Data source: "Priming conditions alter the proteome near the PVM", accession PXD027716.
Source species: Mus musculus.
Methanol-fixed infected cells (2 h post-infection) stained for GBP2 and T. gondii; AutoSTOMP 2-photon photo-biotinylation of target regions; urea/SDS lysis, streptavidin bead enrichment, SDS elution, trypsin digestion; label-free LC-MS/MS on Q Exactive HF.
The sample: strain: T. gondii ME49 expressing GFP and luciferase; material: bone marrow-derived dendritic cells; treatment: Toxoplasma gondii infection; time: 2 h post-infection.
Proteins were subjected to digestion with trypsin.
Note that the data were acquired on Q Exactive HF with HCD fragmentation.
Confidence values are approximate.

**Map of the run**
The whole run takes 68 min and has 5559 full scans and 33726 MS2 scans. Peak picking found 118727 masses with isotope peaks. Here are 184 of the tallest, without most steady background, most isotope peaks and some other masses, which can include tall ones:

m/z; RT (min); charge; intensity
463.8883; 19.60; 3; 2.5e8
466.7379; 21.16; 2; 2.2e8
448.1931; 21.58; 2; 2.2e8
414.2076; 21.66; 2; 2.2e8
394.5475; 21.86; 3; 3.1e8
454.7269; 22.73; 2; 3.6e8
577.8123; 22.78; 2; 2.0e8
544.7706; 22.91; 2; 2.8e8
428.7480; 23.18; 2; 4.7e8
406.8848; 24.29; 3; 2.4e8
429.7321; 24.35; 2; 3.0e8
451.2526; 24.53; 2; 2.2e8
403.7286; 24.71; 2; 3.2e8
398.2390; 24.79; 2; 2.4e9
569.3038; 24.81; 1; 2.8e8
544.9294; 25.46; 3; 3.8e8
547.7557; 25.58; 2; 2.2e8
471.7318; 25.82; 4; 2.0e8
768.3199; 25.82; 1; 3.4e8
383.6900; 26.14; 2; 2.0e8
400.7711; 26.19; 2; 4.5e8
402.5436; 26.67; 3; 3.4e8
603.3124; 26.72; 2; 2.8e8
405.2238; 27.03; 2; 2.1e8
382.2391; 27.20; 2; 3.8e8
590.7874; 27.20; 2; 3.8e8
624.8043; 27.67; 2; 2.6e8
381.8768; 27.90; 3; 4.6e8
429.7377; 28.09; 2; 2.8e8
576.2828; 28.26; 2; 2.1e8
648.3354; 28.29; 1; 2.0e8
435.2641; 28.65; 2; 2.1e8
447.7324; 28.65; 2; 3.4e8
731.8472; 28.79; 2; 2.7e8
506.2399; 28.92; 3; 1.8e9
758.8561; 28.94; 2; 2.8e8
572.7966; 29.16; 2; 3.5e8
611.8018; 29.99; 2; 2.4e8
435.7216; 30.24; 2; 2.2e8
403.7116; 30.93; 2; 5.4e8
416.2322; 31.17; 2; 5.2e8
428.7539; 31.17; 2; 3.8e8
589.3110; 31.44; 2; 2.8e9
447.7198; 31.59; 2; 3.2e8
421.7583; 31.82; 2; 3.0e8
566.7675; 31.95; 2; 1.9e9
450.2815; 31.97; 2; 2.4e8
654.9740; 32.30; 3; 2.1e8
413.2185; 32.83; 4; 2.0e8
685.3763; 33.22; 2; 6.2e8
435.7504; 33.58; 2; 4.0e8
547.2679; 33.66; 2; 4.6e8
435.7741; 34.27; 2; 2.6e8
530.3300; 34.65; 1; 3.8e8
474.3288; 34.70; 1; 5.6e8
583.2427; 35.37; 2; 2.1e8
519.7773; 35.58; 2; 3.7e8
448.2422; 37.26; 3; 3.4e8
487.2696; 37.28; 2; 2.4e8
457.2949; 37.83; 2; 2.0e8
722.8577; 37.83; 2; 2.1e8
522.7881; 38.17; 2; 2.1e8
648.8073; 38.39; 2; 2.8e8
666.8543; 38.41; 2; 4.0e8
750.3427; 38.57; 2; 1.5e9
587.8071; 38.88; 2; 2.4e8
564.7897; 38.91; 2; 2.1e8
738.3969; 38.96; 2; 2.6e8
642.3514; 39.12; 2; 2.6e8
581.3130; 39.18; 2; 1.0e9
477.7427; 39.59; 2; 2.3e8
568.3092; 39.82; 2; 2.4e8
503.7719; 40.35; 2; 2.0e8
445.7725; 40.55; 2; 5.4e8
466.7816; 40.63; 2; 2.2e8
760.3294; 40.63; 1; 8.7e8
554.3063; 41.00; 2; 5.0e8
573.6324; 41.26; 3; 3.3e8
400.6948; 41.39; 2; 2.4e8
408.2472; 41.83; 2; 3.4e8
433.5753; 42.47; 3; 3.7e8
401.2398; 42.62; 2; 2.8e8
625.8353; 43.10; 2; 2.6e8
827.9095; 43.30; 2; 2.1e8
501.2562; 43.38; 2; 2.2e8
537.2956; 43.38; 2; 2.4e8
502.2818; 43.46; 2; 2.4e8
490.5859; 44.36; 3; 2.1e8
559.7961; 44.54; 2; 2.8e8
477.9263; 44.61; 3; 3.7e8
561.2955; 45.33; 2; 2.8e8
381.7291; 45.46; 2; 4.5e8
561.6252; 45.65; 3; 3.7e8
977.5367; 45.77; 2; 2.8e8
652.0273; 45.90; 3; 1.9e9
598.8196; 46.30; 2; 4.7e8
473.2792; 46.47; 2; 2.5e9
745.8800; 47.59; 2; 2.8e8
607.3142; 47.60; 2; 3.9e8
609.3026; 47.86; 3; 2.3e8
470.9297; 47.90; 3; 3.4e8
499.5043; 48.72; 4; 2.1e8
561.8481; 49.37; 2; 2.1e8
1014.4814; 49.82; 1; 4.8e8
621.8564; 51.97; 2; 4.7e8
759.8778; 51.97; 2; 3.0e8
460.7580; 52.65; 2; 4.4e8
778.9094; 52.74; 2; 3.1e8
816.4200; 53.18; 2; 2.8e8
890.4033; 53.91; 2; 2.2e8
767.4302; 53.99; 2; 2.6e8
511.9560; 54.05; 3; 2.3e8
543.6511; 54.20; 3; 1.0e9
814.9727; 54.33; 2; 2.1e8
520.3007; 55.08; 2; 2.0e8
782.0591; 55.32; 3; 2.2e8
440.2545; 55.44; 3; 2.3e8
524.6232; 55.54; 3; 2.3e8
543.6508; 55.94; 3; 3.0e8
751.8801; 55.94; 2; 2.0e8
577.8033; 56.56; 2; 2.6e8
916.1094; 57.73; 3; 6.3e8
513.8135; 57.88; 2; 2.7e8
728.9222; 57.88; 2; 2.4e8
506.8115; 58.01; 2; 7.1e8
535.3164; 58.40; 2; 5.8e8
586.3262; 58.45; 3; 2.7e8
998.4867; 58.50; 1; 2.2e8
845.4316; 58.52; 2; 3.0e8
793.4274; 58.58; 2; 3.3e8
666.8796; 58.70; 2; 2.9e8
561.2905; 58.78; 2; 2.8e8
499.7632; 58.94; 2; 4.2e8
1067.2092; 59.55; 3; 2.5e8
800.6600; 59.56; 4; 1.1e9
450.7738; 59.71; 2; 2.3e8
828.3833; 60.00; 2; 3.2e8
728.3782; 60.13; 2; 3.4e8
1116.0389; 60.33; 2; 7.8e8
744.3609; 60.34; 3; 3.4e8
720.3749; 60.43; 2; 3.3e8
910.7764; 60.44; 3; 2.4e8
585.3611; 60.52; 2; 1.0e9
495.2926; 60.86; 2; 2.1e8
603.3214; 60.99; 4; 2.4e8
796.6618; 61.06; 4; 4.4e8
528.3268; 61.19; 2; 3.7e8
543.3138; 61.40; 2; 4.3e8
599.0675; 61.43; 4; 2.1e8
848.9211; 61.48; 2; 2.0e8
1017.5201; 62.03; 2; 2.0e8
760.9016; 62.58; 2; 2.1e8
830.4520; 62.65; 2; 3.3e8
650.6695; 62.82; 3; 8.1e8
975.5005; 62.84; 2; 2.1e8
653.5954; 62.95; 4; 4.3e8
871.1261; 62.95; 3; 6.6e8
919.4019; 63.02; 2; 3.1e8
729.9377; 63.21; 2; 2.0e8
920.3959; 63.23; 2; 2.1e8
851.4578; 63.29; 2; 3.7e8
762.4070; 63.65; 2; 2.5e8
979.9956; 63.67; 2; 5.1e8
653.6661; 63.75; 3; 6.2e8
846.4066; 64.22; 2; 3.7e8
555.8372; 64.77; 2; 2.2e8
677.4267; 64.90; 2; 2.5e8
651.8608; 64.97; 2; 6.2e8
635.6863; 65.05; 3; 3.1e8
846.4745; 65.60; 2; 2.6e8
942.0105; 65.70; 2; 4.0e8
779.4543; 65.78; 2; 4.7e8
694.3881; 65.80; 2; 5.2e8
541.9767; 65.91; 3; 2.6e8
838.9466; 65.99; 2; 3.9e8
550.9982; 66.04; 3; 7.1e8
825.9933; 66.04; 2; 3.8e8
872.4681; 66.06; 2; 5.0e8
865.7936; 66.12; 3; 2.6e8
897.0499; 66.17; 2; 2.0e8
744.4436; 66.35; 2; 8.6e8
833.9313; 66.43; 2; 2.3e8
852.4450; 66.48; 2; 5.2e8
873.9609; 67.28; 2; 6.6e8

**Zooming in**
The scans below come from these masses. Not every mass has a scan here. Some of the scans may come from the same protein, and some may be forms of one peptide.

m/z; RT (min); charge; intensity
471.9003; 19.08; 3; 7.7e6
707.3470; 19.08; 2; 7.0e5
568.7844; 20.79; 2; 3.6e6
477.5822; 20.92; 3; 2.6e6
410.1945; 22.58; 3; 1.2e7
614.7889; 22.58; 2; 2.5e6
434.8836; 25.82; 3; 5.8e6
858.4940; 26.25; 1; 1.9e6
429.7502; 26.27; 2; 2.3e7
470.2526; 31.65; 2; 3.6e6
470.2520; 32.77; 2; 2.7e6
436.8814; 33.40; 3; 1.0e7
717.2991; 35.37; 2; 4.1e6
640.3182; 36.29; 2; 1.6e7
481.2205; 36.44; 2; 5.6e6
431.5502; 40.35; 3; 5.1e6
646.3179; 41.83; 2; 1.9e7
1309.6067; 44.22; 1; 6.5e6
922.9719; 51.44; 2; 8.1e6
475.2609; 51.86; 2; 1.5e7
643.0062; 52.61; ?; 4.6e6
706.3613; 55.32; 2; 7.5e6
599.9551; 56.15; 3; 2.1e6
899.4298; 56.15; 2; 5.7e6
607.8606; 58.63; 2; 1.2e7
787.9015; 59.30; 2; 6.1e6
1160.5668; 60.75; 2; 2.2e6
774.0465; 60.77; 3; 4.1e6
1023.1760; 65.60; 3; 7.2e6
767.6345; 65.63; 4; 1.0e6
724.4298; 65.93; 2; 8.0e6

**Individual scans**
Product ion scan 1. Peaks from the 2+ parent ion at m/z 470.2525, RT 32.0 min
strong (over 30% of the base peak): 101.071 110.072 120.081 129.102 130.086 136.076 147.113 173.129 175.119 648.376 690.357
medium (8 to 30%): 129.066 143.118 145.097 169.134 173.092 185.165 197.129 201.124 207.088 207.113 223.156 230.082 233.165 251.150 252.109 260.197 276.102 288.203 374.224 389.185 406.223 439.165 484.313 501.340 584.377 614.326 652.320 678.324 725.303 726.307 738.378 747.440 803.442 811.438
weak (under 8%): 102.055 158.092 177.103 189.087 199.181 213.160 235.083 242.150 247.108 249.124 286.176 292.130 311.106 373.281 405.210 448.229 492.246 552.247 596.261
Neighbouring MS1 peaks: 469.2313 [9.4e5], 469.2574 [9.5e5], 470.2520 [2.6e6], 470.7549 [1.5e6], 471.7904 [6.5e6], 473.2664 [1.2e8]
Sequences that fit:
1. GAYM(+15.99)QLLK (prob. 0.99)
Fragment assignments: [(136.076, "Imm-Y"), (101.071, "a2"), (147.113, "y1"), (129.102, "y1-H2O"), (130.086, "y1-NH3"), (648.376, "y5"), (129.066, "b2"), (811.438, "y6"), (747.440, "y6-CH4SO"), (406.223, "y6++"), (260.197, "y2"), (584.377, "y5-CH4SO"), (501.340, "y4"), (439.165, "b4"), (484.313, "y4-NH3"), (389.185, "int. M(+15.99)QL"), (374.224, "y6-CH4SO++"), (552.247, "int. YM(+15.99)QL"), (373.281, "y3"), (292.130, "b3")]

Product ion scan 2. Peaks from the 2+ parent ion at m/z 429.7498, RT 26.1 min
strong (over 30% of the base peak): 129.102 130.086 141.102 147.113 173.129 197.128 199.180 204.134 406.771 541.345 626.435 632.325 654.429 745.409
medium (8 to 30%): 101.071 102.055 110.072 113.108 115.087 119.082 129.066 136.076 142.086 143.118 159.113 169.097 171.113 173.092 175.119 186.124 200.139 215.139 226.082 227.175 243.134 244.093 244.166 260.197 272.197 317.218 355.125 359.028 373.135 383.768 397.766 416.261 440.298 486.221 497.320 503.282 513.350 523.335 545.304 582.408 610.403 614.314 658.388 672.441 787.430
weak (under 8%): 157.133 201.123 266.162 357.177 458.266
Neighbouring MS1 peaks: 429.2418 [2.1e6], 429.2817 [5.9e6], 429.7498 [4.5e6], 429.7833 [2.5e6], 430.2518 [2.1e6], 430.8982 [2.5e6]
Sequences that fit:
1. IIENELK (prob. 0.98)
Fragment assignments: [(199.180, "a2"), (632.325, "y5"), (129.102, "y1-H2O"), (130.086, "y1-NH3"), (745.409, "y6"), (147.113, "y1"), (260.197, "y2"), (373.135, "int. ENE"), (102.055, "Imm-E"), (614.314, "y5-H2O"), (503.282, "y4"), (355.125, "int. ENE-H2O"), (227.175, "b2"), (486.221, "int. IENE"), (357.177, "int. IEN")]

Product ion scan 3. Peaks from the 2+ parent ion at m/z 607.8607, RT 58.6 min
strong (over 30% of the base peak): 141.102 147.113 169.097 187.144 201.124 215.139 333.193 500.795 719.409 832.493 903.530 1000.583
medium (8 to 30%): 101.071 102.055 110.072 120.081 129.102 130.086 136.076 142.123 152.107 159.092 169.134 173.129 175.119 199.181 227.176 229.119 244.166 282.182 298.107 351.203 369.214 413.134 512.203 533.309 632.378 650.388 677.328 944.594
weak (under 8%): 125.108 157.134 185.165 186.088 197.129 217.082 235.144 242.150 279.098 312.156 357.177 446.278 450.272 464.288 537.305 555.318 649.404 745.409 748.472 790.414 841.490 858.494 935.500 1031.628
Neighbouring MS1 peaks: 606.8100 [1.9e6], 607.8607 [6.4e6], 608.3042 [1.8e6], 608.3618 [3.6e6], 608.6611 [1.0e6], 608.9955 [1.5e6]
Sequences that fit:
1. LTPAISVSIWK (prob. 0.99)
Fragment assignments: [(169.097, "int. PA"), (500.795, "y9++"), (832.493, "y7"), (719.409, "y6"), (141.102, "int. PA-CO"), (187.144, "a2"), (903.530, "y8"), (1000.583, "y9"), (201.124, "int. IS"), (215.139, "b2"), (333.193, "y2"), (147.113, "y1"), (282.182, "int. PAI"), (129.102, "y1-H2O"), (159.092, "Imm-W"), (533.309, "y4"), (632.378, "y5"), (369.214, "int. PAIS"), (130.086, "y1-NH3"), (173.129, "int. IS-CO"), (351.203, "y6-H2O++"), (197.129, "b2-H2O"), (446.278, "y3"), (555.318, "int. PAISVS")]

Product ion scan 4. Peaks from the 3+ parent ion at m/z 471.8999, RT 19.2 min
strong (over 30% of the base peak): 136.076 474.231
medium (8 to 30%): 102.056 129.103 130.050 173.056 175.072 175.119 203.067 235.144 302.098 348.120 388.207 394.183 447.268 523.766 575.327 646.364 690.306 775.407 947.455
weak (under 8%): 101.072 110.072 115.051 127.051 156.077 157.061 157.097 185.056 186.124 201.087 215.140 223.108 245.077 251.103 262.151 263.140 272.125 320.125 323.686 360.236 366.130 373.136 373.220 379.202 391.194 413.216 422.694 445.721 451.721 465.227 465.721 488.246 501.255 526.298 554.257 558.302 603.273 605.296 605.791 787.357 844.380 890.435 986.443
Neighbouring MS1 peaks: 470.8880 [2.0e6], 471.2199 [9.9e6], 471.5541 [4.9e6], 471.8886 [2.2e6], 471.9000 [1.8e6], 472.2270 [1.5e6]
Sequences that fit:
1. GKELSDEELHEK (prob. 0.90)
Fragment assignments: [(129.103, "y1-H2O"), (102.056, "Imm-E"), (110.072, "Imm-H"), (186.124, "b2"), (605.791, "y10-H2O++"), (986.443, "y8"), (413.216, "y3"), (526.298, "y4")]

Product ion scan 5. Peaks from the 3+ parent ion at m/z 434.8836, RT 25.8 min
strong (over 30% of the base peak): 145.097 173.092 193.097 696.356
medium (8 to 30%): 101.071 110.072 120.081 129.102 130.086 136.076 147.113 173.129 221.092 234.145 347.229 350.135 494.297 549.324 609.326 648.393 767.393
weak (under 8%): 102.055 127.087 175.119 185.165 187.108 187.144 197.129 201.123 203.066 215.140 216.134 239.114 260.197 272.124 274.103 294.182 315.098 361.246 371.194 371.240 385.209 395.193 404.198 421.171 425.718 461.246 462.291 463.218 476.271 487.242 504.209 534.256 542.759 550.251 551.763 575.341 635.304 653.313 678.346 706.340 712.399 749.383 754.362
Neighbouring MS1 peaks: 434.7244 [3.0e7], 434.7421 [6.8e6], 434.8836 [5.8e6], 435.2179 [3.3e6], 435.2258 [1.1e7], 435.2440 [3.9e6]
Sequences that fit:
1. SLETC(+57.02)HVESIK (prob. 0.90)
Fragment assignments: [(173.129, "a2"), (129.102, "y1-H2O"), (147.113, "y1"), (347.229, "y3"), (130.086, "y1-NH3"), (110.072, "Imm-H"), (542.759, "y9-H2O++"), (260.197, "y2"), (201.123, "b2"), (575.341, "y5"), (102.055, "Imm-E"), (712.399, "y6"), (476.271, "y4"), (551.763, "y9++"), (487.242, "y8++")]
Probable second peptide in the scan: TASDFISK [z=2] - b2 173.092, y2 234.145, y4 494.297, y5 609.326, b6 635.304, y6 696.356, y7 767.393

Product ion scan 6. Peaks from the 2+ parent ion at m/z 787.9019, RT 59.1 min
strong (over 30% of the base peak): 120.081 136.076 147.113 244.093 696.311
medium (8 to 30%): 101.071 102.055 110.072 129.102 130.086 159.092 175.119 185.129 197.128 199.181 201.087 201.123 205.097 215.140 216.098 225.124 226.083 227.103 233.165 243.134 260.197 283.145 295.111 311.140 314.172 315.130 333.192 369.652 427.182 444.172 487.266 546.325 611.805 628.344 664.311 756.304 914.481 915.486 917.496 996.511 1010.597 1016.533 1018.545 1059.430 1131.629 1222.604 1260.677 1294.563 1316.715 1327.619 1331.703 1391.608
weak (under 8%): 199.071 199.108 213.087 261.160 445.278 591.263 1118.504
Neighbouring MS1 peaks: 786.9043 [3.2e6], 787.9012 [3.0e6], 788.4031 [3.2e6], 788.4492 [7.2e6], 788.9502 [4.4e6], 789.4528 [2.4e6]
Sequences that fit:
1. NEAELTEELTNAIK (prob. 0.99)
Fragment assignments: [(244.093, "b2"), (147.113, "y1"), (129.102, "y1-H2O"), (1018.545, "y9"), (315.130, "b3"), (216.098, "a2"), (130.086, "y1-NH3"), (917.496, "y8"), (260.197, "y2"), (444.172, "b4"), (1131.629, "y10"), (102.055, "Imm-E"), (1331.703, "y12"), (226.083, "b2-H2O"), (314.172, "int. AEL"), (1260.677, "y11"), (546.325, "y5"), (445.278, "y4")]

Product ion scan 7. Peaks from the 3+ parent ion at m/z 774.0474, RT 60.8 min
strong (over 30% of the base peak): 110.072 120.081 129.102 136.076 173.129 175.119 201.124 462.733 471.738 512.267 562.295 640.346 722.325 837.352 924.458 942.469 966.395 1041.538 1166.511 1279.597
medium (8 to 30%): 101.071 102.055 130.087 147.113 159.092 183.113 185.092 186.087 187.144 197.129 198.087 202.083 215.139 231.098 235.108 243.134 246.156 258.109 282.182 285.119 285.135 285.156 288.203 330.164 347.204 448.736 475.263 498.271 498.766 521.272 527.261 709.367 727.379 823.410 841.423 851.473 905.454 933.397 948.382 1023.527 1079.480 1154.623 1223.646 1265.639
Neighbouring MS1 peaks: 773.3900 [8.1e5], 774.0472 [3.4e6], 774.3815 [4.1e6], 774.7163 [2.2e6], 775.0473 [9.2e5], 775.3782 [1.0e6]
Sequences that fit:
1. HFLELSNTVLSLEDC(+57.02)SQTAR (prob. 0.99)
Fragment assignments: [(966.395, "y8"), (837.352, "y7"), (462.733, "b8-H2O++"), (1166.511, "y10"), (722.325, "y6"), (471.738, "b8++"), (942.469, "b8"), (924.458, "b8-H2O"), (120.081, "Imm-F"), (175.119, "y1"), (1279.597, "y11"), (201.124, "int. LS"), (173.129, "int. LS-CO"), (512.267, "b9-H2O++"), (1041.538, "b9"), (110.072, "Imm-H"), (562.295, "y5"), (640.346, "b5"), (1079.480, "y9"), (215.139, "int. LE-CO"), (347.204, "y3"), (841.423, "b7"), (246.156, "y2"), (727.379, "b6"), (1023.527, "b9-H2O"), (243.134, "int. LE"), (527.261, "b4"), (1223.646, "b11-H2O"), (285.135, "b2"), (101.071, "Imm-Q"), (475.263, "y4"), (102.055, "Imm-E"), (948.382, "y8-H2O"), (1154.623, "b10"), (330.164, "int. ELS"), (202.083, "int. SN"), (709.367, "b6-H2O"), (521.272, "b9++"), (823.410, "b7-H2O"), (183.113, "int. LS-H2O")]

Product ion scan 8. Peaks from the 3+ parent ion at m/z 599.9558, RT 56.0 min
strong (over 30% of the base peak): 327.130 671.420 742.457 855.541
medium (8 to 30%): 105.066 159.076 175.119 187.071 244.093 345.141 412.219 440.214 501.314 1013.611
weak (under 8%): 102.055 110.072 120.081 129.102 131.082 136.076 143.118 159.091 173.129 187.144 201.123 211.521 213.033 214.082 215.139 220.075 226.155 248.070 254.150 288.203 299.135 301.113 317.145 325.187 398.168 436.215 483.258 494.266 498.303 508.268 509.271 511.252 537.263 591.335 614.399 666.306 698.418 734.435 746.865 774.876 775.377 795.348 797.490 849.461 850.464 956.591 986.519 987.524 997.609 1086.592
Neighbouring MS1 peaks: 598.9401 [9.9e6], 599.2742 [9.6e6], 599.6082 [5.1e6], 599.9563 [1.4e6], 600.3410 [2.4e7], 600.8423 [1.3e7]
Sequences that fit:
1. EVGQIYEALEETSSSR (prob. 0.90)
Fragment assignments: [(175.119, "y1"), (537.263, "y5"), (666.306, "y6"), (201.123, "a2"), (136.076, "Imm-Y"), (436.215, "y4"), (509.271, "b5-H2O"), (795.348, "y7"), (102.055, "a1")]
Probable second peptide in the scan: SC(+57.02)GSSC(+57.02)AVHDLIFWR [z=3] - b2 248.070, y3 508.268, y5 734.435, y6 849.461, y7 986.519

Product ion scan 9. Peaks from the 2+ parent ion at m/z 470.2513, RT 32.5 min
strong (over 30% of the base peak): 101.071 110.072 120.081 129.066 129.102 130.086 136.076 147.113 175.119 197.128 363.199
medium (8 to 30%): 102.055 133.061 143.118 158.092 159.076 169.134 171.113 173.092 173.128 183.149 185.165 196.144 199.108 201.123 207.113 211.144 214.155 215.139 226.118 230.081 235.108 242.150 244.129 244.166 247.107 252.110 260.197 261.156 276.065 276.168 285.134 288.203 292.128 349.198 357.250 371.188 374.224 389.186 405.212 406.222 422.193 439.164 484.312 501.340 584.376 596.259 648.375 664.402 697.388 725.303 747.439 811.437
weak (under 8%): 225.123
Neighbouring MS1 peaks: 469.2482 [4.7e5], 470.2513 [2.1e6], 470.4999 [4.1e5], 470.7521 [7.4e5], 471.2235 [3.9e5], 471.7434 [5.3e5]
Same precursor as scan 1. The peaks in common include that scan's b3, b4, y1, y2, y4, y5, y6 and y6++.
Sequences that fit:
1. GAYM(+15.99)QLLK (prob. 0.99)
Fragment assignments: [(136.076, "Imm-Y"), (147.113, "y1"), (129.102, "y1-H2O"), (101.071, "a2"), (130.086, "y1-NH3"), (129.066, "b2"), (260.197, "y2"), (648.375, "y5"), (747.439, "y6-CH4SO"), (811.437, "y6"), (406.222, "y6++"), (584.376, "y5-CH4SO"), (501.340, "y4"), (439.164, "b4"), (374.224, "y6-CH4SO++"), (484.312, "y4-NH3"), (389.186, "int. M(+15.99)QL"), (292.128, "b3")]

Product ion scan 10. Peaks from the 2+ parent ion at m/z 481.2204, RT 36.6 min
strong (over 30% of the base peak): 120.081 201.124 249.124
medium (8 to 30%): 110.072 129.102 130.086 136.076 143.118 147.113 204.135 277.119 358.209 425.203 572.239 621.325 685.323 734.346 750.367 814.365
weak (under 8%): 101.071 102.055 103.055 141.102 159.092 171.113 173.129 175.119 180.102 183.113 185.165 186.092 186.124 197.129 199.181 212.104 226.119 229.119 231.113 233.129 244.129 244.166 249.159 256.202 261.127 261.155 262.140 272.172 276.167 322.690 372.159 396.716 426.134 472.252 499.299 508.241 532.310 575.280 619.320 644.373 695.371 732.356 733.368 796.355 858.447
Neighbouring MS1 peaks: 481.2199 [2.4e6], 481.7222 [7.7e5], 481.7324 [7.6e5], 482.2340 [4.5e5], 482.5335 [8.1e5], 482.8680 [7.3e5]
Sequences that fit:
1. FEIM(+15.99)YDK (prob. 0.99)
Fragment assignments: [(120.081, "Imm-F"), (249.124, "a2"), (129.102, "y1-H2O"), (621.325, "y5-CH4SO"), (685.323, "y5"), (277.119, "b2"), (147.113, "y1"), (425.203, "y3"), (136.076, "Imm-Y"), (750.367, "y6-CH4SO"), (572.239, "y4"), (814.365, "y6"), (130.086, "y1-NH3"), (508.241, "y4-CH4SO"), (262.140, "y2"), (261.127, "int. IM(+15.99)"), (102.055, "Imm-E"), (426.134, "int. M(+15.99)YD"), (796.355, "y6-H2O"), (244.129, "y2-H2O")]

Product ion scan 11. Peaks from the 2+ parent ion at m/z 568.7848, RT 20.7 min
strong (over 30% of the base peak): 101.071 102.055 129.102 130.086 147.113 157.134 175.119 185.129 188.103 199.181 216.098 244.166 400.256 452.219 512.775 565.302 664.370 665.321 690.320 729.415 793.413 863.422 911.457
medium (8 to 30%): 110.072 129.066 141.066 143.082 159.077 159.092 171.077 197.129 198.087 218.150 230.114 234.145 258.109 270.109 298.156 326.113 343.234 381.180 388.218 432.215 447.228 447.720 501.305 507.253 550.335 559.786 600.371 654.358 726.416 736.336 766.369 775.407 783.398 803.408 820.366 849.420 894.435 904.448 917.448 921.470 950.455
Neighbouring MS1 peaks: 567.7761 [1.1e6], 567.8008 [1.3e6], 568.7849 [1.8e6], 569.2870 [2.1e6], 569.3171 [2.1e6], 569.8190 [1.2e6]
Sequences that fit:
1. NTQEVIAM(+15.99)SK (prob. 0.99)
Fragment assignments: [(129.102, "y1-H2O"), (147.113, "y1"), (565.302, "y5"), (452.219, "y4"), (664.370, "y6"), (793.413, "y7"), (101.071, "Imm-Q"), (188.103, "a2"), (216.098, "b2"), (729.415, "y7-CH4SO"), (102.055, "Imm-E"), (130.086, "y1-NH3"), (381.180, "y3"), (234.145, "y2"), (904.448, "y8-NH3"), (921.470, "y8"), (501.305, "y5-CH4SO"), (600.371, "y6-CH4SO"), (198.087, "b2-H2O"), (775.407, "y7-H2O"), (388.218, "y4-CH4SO")]
Probable second peptide in the scan: AISPTSATSSGR [z=2] - y1 175.119, b2 185.129, y5 507.253, y7 665.321, y8 766.369, y9 863.422, y10 950.455

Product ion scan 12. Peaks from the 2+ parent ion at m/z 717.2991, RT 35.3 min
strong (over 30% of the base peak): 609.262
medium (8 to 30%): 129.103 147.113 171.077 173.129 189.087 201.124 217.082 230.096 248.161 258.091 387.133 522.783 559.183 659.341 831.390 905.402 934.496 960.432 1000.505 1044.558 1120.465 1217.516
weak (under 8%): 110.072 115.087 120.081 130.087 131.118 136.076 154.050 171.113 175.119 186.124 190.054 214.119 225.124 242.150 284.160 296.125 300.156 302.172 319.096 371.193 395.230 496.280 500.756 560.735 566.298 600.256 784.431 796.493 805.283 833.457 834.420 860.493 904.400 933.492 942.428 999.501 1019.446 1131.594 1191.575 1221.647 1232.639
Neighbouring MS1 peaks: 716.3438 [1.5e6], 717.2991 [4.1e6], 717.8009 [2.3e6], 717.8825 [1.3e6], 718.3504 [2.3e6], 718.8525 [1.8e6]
Sequences that fit:
1. SEPC(+57.02)EGDYTFTK (prob. 0.99)
Fragment assignments: [(609.262, "y10++"), (189.087, "a2"), (960.432, "y8"), (258.091, "int. PC(+57.02)"), (1120.465, "y9"), (1217.516, "y10"), (831.390, "y7"), (217.082, "b2"), (147.113, "y1"), (129.103, "y1-H2O"), (230.096, "int. PC(+57.02)-CO"), (659.341, "y5"), (248.161, "y2"), (559.183, "int. PC(+57.02)EGD"), (387.133, "int. EPC(+57.02)"), (560.735, "y9++"), (395.230, "y3"), (600.256, "y10-H2O++"), (136.076, "Imm-Y"), (120.081, "Imm-F"), (130.087, "y1-NH3"), (496.280, "y4"), (296.125, "b3-H2O"), (942.428, "y8-H2O")]

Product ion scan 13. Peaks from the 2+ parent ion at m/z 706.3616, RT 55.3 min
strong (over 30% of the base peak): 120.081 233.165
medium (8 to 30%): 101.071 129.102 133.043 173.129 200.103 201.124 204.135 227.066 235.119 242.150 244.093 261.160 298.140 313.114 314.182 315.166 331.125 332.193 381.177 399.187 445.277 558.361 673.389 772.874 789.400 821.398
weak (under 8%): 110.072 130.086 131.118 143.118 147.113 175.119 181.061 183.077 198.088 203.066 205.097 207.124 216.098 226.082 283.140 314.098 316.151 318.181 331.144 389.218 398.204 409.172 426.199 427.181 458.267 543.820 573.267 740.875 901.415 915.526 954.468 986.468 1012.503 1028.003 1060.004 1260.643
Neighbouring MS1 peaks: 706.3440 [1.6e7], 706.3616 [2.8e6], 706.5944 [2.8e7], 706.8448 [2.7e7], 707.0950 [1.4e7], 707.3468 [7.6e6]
Sequences that fit:
1. AQTVM(+15.99)ALLEEYK (prob. 0.90)
Fragment assignments: [(101.071, "Imm-Q"), (129.102, "y1-H2O"), (200.103, "b2"), (147.113, "y1"), (183.077, "b2-NH3"), (130.086, "y1-NH3"), (1012.503, "y8"), (283.140, "b3-H2O")]
Probable second peptide in the scan: FIQDSIFGLC(+57.02)PHM(+15.99)TEDNKDLIQGK [z=4] - y2 204.135, b2 261.160, y3 332.193, b3 389.218, y4 445.277, y5 558.361, y6 673.389, y8 915.526, y11 1260.643

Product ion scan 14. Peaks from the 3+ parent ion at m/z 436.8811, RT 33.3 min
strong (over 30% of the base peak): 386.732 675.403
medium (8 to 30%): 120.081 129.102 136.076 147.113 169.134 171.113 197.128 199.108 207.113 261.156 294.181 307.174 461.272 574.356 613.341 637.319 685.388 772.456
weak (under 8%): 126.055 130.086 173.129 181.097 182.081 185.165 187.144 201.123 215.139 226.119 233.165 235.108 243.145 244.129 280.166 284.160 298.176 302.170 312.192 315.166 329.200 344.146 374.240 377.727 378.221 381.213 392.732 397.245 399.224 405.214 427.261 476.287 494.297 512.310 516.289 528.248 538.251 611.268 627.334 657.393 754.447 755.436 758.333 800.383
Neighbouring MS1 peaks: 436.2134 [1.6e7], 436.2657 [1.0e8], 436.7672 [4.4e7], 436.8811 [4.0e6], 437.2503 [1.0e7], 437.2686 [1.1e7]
Sequences that fit:
1. KKDDFFM(+15.99)SFK (prob. 0.90)
Fragment assignments: [(129.102, "b2++"), (120.081, "Imm-F"), (147.113, "y1"), (294.181, "y2"), (381.213, "y3"), (130.086, "y1-NH3"), (244.129, "b4++"), (528.248, "y4")]
Probable second peptide in the scan: VPTISINK [z=2] - b2 197.128, y2 261.156, b3 298.176, y3 374.240, y4 461.272, y5 574.356, y6 675.403, y7 772.456

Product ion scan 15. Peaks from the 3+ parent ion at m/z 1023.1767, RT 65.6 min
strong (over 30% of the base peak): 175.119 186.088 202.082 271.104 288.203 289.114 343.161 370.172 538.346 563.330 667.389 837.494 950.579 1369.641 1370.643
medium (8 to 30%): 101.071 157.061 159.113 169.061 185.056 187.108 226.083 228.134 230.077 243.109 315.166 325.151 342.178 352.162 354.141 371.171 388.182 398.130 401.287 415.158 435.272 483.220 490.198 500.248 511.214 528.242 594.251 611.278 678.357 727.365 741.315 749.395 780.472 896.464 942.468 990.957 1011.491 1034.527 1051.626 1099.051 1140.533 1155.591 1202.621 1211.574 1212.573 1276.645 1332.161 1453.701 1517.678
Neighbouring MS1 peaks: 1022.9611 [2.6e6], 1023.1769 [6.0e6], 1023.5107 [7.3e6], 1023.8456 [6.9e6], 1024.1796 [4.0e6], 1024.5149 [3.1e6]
Sequences that fit:
1. SNSVQNQIEAISTEIHNC(+47.98)TLGIEHLLR (prob. 0.90)
Fragment assignments: [(271.104, "b3-H2O"), (175.119, "y1"), (667.389, "y5"), (202.082, "b2"), (837.494, "y7"), (289.114, "b3"), (370.172, "b4-H2O"), (538.346, "y4"), (288.203, "y2"), (950.579, "y8"), (401.287, "y3"), (243.109, "int. QN"), (942.468, "y16++"), (1155.591, "y20++"), (1051.626, "y9"), (1099.051, "y19++"), (342.178, "int. VQN"), (159.113, "int. SV-CO"), (101.071, "Imm-Q"), (780.472, "y6"), (388.182, "b4"), (1332.161, "y23-NH3++"), (1034.527, "y18++"), (741.315, "b7-NH3"), (1276.645, "y22++"), (187.108, "int. SV"), (315.166, "int. SVQ"), (228.134, "int. VQ"), (727.365, "y12++"), (185.056, "b2-NH3"), (371.171, "int. QNQ"), (1202.621, "y10")]

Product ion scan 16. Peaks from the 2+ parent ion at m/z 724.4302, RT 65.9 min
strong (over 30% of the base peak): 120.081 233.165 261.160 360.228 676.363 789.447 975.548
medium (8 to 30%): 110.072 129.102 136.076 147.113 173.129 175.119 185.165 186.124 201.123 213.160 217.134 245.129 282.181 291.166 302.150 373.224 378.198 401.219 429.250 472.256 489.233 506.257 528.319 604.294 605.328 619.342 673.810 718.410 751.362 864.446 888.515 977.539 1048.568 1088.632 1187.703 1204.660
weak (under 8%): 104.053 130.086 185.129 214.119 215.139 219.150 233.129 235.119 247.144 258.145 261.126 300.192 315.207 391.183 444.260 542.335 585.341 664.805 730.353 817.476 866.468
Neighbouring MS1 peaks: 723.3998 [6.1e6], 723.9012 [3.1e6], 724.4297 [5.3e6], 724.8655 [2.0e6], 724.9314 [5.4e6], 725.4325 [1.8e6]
Sequences that fit:
1. LFVLSVLGLQSSGK (prob. 0.99)
Fragment assignments: [(261.160, "b2"), (676.363, "y7"), (233.165, "a2"), (975.548, "y10"), (789.447, "y8"), (120.081, "Imm-F"), (360.228, "b3"), (1088.632, "y11"), (173.129, "int. LS-CO"), (186.124, "y2-H2O"), (489.233, "y5-NH3"), (378.198, "y4"), (888.515, "y9"), (129.102, "y1-H2O"), (1187.703, "y12"), (201.123, "int. LS"), (506.257, "y5"), (147.113, "y1"), (282.181, "int. VLS-H2O"), (185.165, "int. VL-CO"), (213.160, "int. VL"), (619.342, "y6"), (291.166, "y3"), (542.335, "b5-H2O"), (247.144, "int. FV"), (130.086, "y1-NH3"), (300.192, "int. VLS"), (219.150, "int. FV-CO")]

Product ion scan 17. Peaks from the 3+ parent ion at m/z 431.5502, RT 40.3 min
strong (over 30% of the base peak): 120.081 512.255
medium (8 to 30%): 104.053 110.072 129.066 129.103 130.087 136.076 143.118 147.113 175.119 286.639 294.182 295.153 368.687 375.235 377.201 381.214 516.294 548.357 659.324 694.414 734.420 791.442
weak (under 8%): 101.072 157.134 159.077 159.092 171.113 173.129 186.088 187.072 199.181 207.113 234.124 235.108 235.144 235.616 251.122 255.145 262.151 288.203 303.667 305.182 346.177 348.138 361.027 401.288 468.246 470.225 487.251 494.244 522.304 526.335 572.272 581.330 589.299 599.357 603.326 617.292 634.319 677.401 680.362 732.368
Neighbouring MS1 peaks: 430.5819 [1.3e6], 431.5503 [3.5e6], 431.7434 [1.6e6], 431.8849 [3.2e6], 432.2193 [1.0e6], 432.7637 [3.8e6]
Against scan 14, the neutral mass is about 15.99 Da lighter. Shared peaks include scan 14's b2++, y1, y2 and y3. Shifted by that mass: that scan's y4 to 512.255.
Sequences that fit:
1. KKDDFFMSFK (prob. 0.99)
Fragment assignments: [(120.081, "Imm-F"), (512.255, "y4"), (381.214, "y3"), (147.113, "y1"), (129.103, "b2++"), (294.182, "y2"), (104.053, "Imm-M"), (130.087, "y1-NH3"), (659.324, "y5"), (634.319, "b5"), (207.113, "int. SF-CO"), (487.251, "b4"), (235.616, "b4-NH3++"), (494.244, "y4-H2O"), (617.292, "b5-NH3"), (235.108, "int. SF"), (470.225, "b4-NH3")]
Probable second peptide in the scan: AGGEFLLR [z=2] - b2 129.066, y1 175.119, b3 186.088, y2 288.203, y3 401.288, y4 548.357, y5 677.401, y6 734.420, y7 791.442

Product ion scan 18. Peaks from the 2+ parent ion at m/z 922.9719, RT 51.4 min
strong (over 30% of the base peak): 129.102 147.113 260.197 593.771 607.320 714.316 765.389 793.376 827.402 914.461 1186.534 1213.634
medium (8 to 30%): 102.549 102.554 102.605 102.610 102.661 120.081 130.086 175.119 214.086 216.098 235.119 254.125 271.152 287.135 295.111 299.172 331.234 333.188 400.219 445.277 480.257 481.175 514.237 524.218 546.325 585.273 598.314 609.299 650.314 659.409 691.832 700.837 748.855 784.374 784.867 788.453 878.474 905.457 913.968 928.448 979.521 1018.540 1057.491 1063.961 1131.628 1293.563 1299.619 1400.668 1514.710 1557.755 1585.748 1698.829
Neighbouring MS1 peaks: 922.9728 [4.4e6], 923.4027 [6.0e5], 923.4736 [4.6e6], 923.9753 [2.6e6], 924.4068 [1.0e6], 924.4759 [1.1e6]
Against scan 6, this peptide measures about 270.14 Da heavier. The peaks in common include that scan's y1, y2, y4, y5, y9 and y10. Moved by the same mass: scan 6's b2 to 514.237 (b4 here), b3 to 585.273 (b5 here), b4 to 714.316 (b6 here).
Sequences that fit:
1. NRNEAELTEELTNAIK (prob. 0.99)
Fragment assignments: [(793.376, "b14++"), (914.461, "p-NH3++"), (147.113, "y1"), (260.197, "y2"), (1186.534, "b10"), (593.771, "b10++"), (827.402, "b7"), (714.316, "b6"), (129.102, "y1-H2O"), (331.234, "y3"), (1299.619, "b11"), (546.325, "y5"), (1585.748, "b14"), (130.086, "y1-NH3"), (691.832, "b12-H2O++"), (445.277, "y4"), (1057.491, "b9"), (700.837, "b12++"), (928.448, "b8"), (913.968, "p-H2O++"), (287.135, "int. TNA"), (514.237, "b4"), (1698.829, "b15"), (784.867, "b14-NH3++"), (650.314, "b11++"), (659.409, "y6"), (585.273, "b5"), (216.098, "int. TN"), (784.374, "b14-H2O++"), (1400.668, "b12"), (1018.540, "y9"), (1514.710, "b13"), (271.152, "b2"), (400.219, "int. LTNA"), (299.172, "int. NAI"), (1557.755, "y14-NH3"), (748.855, "b13-H2O++"), (788.453, "y7"), (254.125, "b2-NH3"), (1131.628, "y10")]

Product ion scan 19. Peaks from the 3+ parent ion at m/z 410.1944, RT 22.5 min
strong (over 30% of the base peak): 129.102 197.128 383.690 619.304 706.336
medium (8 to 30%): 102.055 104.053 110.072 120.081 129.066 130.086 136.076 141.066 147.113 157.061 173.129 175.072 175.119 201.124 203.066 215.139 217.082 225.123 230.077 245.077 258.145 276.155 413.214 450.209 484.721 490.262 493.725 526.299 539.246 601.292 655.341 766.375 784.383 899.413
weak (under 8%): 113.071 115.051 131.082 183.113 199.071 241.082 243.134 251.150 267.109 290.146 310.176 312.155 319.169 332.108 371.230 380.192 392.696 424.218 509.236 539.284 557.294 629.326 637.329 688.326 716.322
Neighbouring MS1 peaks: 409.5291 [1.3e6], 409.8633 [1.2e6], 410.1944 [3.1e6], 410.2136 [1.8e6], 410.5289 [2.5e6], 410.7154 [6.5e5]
Sequences that fit:
1. ELSDEELHEK (prob. 0.99)
Fragment assignments: [(129.102, "y1-H2O"), (383.690, "y6-H2O++"), (493.725, "y8++"), (102.055, "a1"), (784.383, "y6"), (215.139, "a2"), (413.214, "y3"), (110.072, "Imm-H"), (147.113, "y1"), (655.341, "y5"), (450.209, "y7++"), (526.299, "y4"), (225.123, "b2-H2O"), (130.086, "y1-NH3"), (258.145, "y2-H2O"), (276.155, "y2"), (484.721, "y8-H2O++"), (766.375, "y6-H2O"), (899.413, "y7"), (332.108, "int. SDE"), (380.192, "int. ELH"), (312.155, "b3-H2O"), (319.169, "y5-H2O++"), (509.236, "int. EELH"), (637.329, "y5-H2O"), (243.134, "b2"), (392.696, "y6++")]

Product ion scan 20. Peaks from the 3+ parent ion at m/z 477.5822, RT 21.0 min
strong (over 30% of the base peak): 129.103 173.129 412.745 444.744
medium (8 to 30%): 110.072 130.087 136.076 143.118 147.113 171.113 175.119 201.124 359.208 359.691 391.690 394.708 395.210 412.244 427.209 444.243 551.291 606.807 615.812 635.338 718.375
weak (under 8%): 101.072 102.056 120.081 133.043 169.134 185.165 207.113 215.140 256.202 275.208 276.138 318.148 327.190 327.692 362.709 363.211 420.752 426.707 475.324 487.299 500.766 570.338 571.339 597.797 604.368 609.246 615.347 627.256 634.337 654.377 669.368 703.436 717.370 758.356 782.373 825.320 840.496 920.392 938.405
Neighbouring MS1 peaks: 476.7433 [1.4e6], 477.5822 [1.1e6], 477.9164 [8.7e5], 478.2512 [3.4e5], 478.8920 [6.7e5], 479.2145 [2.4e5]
Compared with scan 5, the neutral mass is about 128.10 Da heavier. Shared peaks include that scan's b2 and y1. Shifted by that mass, divided by the ion's charge: scan 5's y3 to 475.324 (y4 here), y4 to 604.368 (y5 here), y5 to 703.436 (y6 here), y6 to 840.496 (y7 here), y8++ to 551.291 (y9++ here).
Sequences that fit:
1. SLETC(+57.02)HVESIKK (prob. 0.99)
Fragment assignments: [(173.129, "a2"), (129.103, "y1-H2O"), (606.807, "y10-H2O++"), (147.113, "y1"), (615.812, "y10++"), (201.124, "b2"), (110.072, "Imm-H"), (130.087, "y1-NH3"), (551.291, "y9++"), (840.496, "y7"), (703.436, "y6"), (500.766, "y8++"), (275.208, "y2"), (102.056, "Imm-E"), (604.368, "y5"), (938.405, "b8-H2O"), (475.324, "y4"), (133.043, "Imm-C(cam)"), (420.752, "y7++")]

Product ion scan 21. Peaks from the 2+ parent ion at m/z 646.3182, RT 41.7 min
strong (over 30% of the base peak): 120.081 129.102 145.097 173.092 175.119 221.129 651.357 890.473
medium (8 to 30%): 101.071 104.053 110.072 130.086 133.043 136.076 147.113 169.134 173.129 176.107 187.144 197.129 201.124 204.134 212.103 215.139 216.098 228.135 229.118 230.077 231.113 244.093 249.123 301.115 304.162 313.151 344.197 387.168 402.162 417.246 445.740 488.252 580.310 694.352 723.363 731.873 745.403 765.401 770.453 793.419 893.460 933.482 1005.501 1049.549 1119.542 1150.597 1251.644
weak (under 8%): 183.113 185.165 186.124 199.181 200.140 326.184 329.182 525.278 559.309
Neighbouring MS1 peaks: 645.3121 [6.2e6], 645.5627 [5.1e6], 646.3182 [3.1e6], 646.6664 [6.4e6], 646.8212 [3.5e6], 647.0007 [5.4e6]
Sequences that fit:
1. TANDPVNYLER (prob. 0.99)
Fragment assignments: [(890.473, "y7"), (145.097, "a2"), (173.092, "b2"), (175.119, "y1"), (694.352, "y5"), (445.740, "y7++"), (1119.542, "y9"), (304.162, "y2"), (417.246, "y3"), (1005.501, "y8"), (402.162, "b4"), (580.310, "y4"), (136.076, "Imm-Y"), (793.419, "y6"), (301.115, "int. AND")]
Probable second peptide in the scan: FTLNPNTTGVQNPHIER [z=3] - b2 249.123, y5 651.357, y6 765.401, y7 893.460, y9 1049.549, y10 1150.597, y11 1251.644

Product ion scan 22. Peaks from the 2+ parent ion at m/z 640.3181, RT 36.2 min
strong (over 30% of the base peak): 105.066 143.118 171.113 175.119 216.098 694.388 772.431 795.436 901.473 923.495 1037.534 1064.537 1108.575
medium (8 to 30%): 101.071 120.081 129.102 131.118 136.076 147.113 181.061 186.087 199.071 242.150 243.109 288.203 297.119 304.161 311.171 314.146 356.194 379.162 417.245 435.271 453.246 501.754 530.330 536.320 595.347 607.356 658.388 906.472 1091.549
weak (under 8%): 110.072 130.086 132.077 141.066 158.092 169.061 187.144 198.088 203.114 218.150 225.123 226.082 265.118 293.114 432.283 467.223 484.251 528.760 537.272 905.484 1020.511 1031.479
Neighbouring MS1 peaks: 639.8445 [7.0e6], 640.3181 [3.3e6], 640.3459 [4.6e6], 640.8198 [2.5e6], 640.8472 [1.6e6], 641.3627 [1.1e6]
Sequences that fit:
1. SQYENQLLER (prob. 0.99)
Fragment assignments: [(1064.537, "y8"), (216.098, "b2"), (175.119, "y1"), (772.431, "y6"), (901.473, "y7"), (136.076, "Imm-Y"), (101.071, "Imm-Q"), (304.161, "y2"), (530.330, "y4"), (417.245, "y3"), (356.194, "int. NQL"), (199.071, "b2-NH3"), (379.162, "b3"), (658.388, "y5"), (158.092, "y1-NH3"), (198.088, "b2-H2O")]

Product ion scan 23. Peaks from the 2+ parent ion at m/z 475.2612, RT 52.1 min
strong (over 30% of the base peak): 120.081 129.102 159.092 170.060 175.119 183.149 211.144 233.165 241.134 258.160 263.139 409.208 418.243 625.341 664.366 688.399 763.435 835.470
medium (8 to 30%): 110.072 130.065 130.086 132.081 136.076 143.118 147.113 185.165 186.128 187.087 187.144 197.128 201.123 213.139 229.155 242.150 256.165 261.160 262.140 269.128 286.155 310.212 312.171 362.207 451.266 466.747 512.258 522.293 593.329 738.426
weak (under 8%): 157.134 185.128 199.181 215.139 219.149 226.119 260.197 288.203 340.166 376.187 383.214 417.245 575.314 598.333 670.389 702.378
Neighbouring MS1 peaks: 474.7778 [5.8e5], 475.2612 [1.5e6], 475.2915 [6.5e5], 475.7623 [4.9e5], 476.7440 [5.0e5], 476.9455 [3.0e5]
Sequences that fit:
1. WVAAIFDK (prob. 0.99)
Fragment assignments: [(258.160, "a2"), (664.366, "y6"), (120.081, "Imm-F"), (159.092, "Imm-W"), (409.208, "y3"), (763.435, "y7"), (129.102, "y1-H2O"), (147.113, "y1"), (262.140, "y2"), (256.165, "int. AAI"), (593.329, "y5"), (286.155, "b2"), (522.293, "y4"), (130.086, "y1-NH3"), (242.150, "int. VAA"), (466.747, "p-NH3++"), (376.187, "int. IFD"), (575.314, "y5-H2O")]

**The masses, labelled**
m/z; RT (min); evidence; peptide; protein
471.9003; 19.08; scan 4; GKELSDEELHEK; Gvin1
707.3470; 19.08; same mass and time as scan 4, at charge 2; GKELSDEELHEK; Gvin1
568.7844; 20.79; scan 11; NTQEVIAM(+15.99)SK; Gvin1
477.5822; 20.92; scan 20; SLETC(+57.02)HVESIKK; Gvin1
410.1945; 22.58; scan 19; ELSDEELHEK; Gvin1
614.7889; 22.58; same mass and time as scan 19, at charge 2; ELSDEELHEK; Gvin1
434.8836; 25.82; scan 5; SLETC(+57.02)HVESIK; Gvin1
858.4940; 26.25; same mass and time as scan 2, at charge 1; IIENELK; Gvin1 (or a close relative)
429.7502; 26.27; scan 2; IIENELK; Gvin1 (or a close relative)
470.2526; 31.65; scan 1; GAYM(+15.99)QLLK; Gvin1
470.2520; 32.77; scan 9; GAYM(+15.99)QLLK; Gvin1
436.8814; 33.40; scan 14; KKDDFFM(+15.99)SFK; Gvin1
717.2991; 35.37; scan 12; SEPC(+57.02)EGDYTFTK; Gvin1
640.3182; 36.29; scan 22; SQYENQLLER; Gvin1
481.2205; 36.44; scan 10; FEIM(+15.99)YDK; Gvin1
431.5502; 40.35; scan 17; KKDDFFMSFK; Gvin1
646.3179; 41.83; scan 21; TANDPVNYLER; Gvin1
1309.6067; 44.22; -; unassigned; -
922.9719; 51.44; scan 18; NRNEAELTEELTNAIK; Gvin1
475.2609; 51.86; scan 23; WVAAIFDK; Gvin1
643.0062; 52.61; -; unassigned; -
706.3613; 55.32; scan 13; AQTVM(+15.99)ALLEEYK; Gvin1
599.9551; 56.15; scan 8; EVGQIYEALEETSSSR; Gvin1
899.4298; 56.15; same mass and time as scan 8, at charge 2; EVGQIYEALEETSSSR; Gvin1
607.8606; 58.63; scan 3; LTPAISVSIWK; Gvin1
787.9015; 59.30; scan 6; NEAELTEELTNAIK; Gvin1
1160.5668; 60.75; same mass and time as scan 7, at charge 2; HFLELSNTVLSLEDC(+57.02)SQTAR; Gvin1
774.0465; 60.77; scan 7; HFLELSNTVLSLEDC(+57.02)SQTAR; Gvin1
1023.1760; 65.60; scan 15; SNSVQNQIEAISTEIHNC(+47.98)TLGIEHLLR; Gvin1
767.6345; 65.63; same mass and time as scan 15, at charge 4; SNSVQNQIEAISTEIHNC(+47.98)TLGIEHLLR; Gvin1
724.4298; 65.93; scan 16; LFVLSVLGLQSSGK; Gvin1

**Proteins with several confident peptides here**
- Scans 1, 2, 3, 4, 5, 6, 7, 8, 9, 10, 11, 12, 13, 14, 15, 16, 17, 18, 19, 20, 21, 22 and 23: 21 peptides of Interferon-induced very large GTPase 1 (Gvin1, Q80SU7). These scans cover residues 1203-1238, 1258-1269, 1394-1436, 1471-1478, 1488-1501, 1523-1530, 1743-1752, 1864-1873, 1883-1894, 1948-1954, 1968-1979, 2013-2031, 2058-2078 and 2098-2108 of its 2427 residues. 1 of the peptides could also come from a close relative.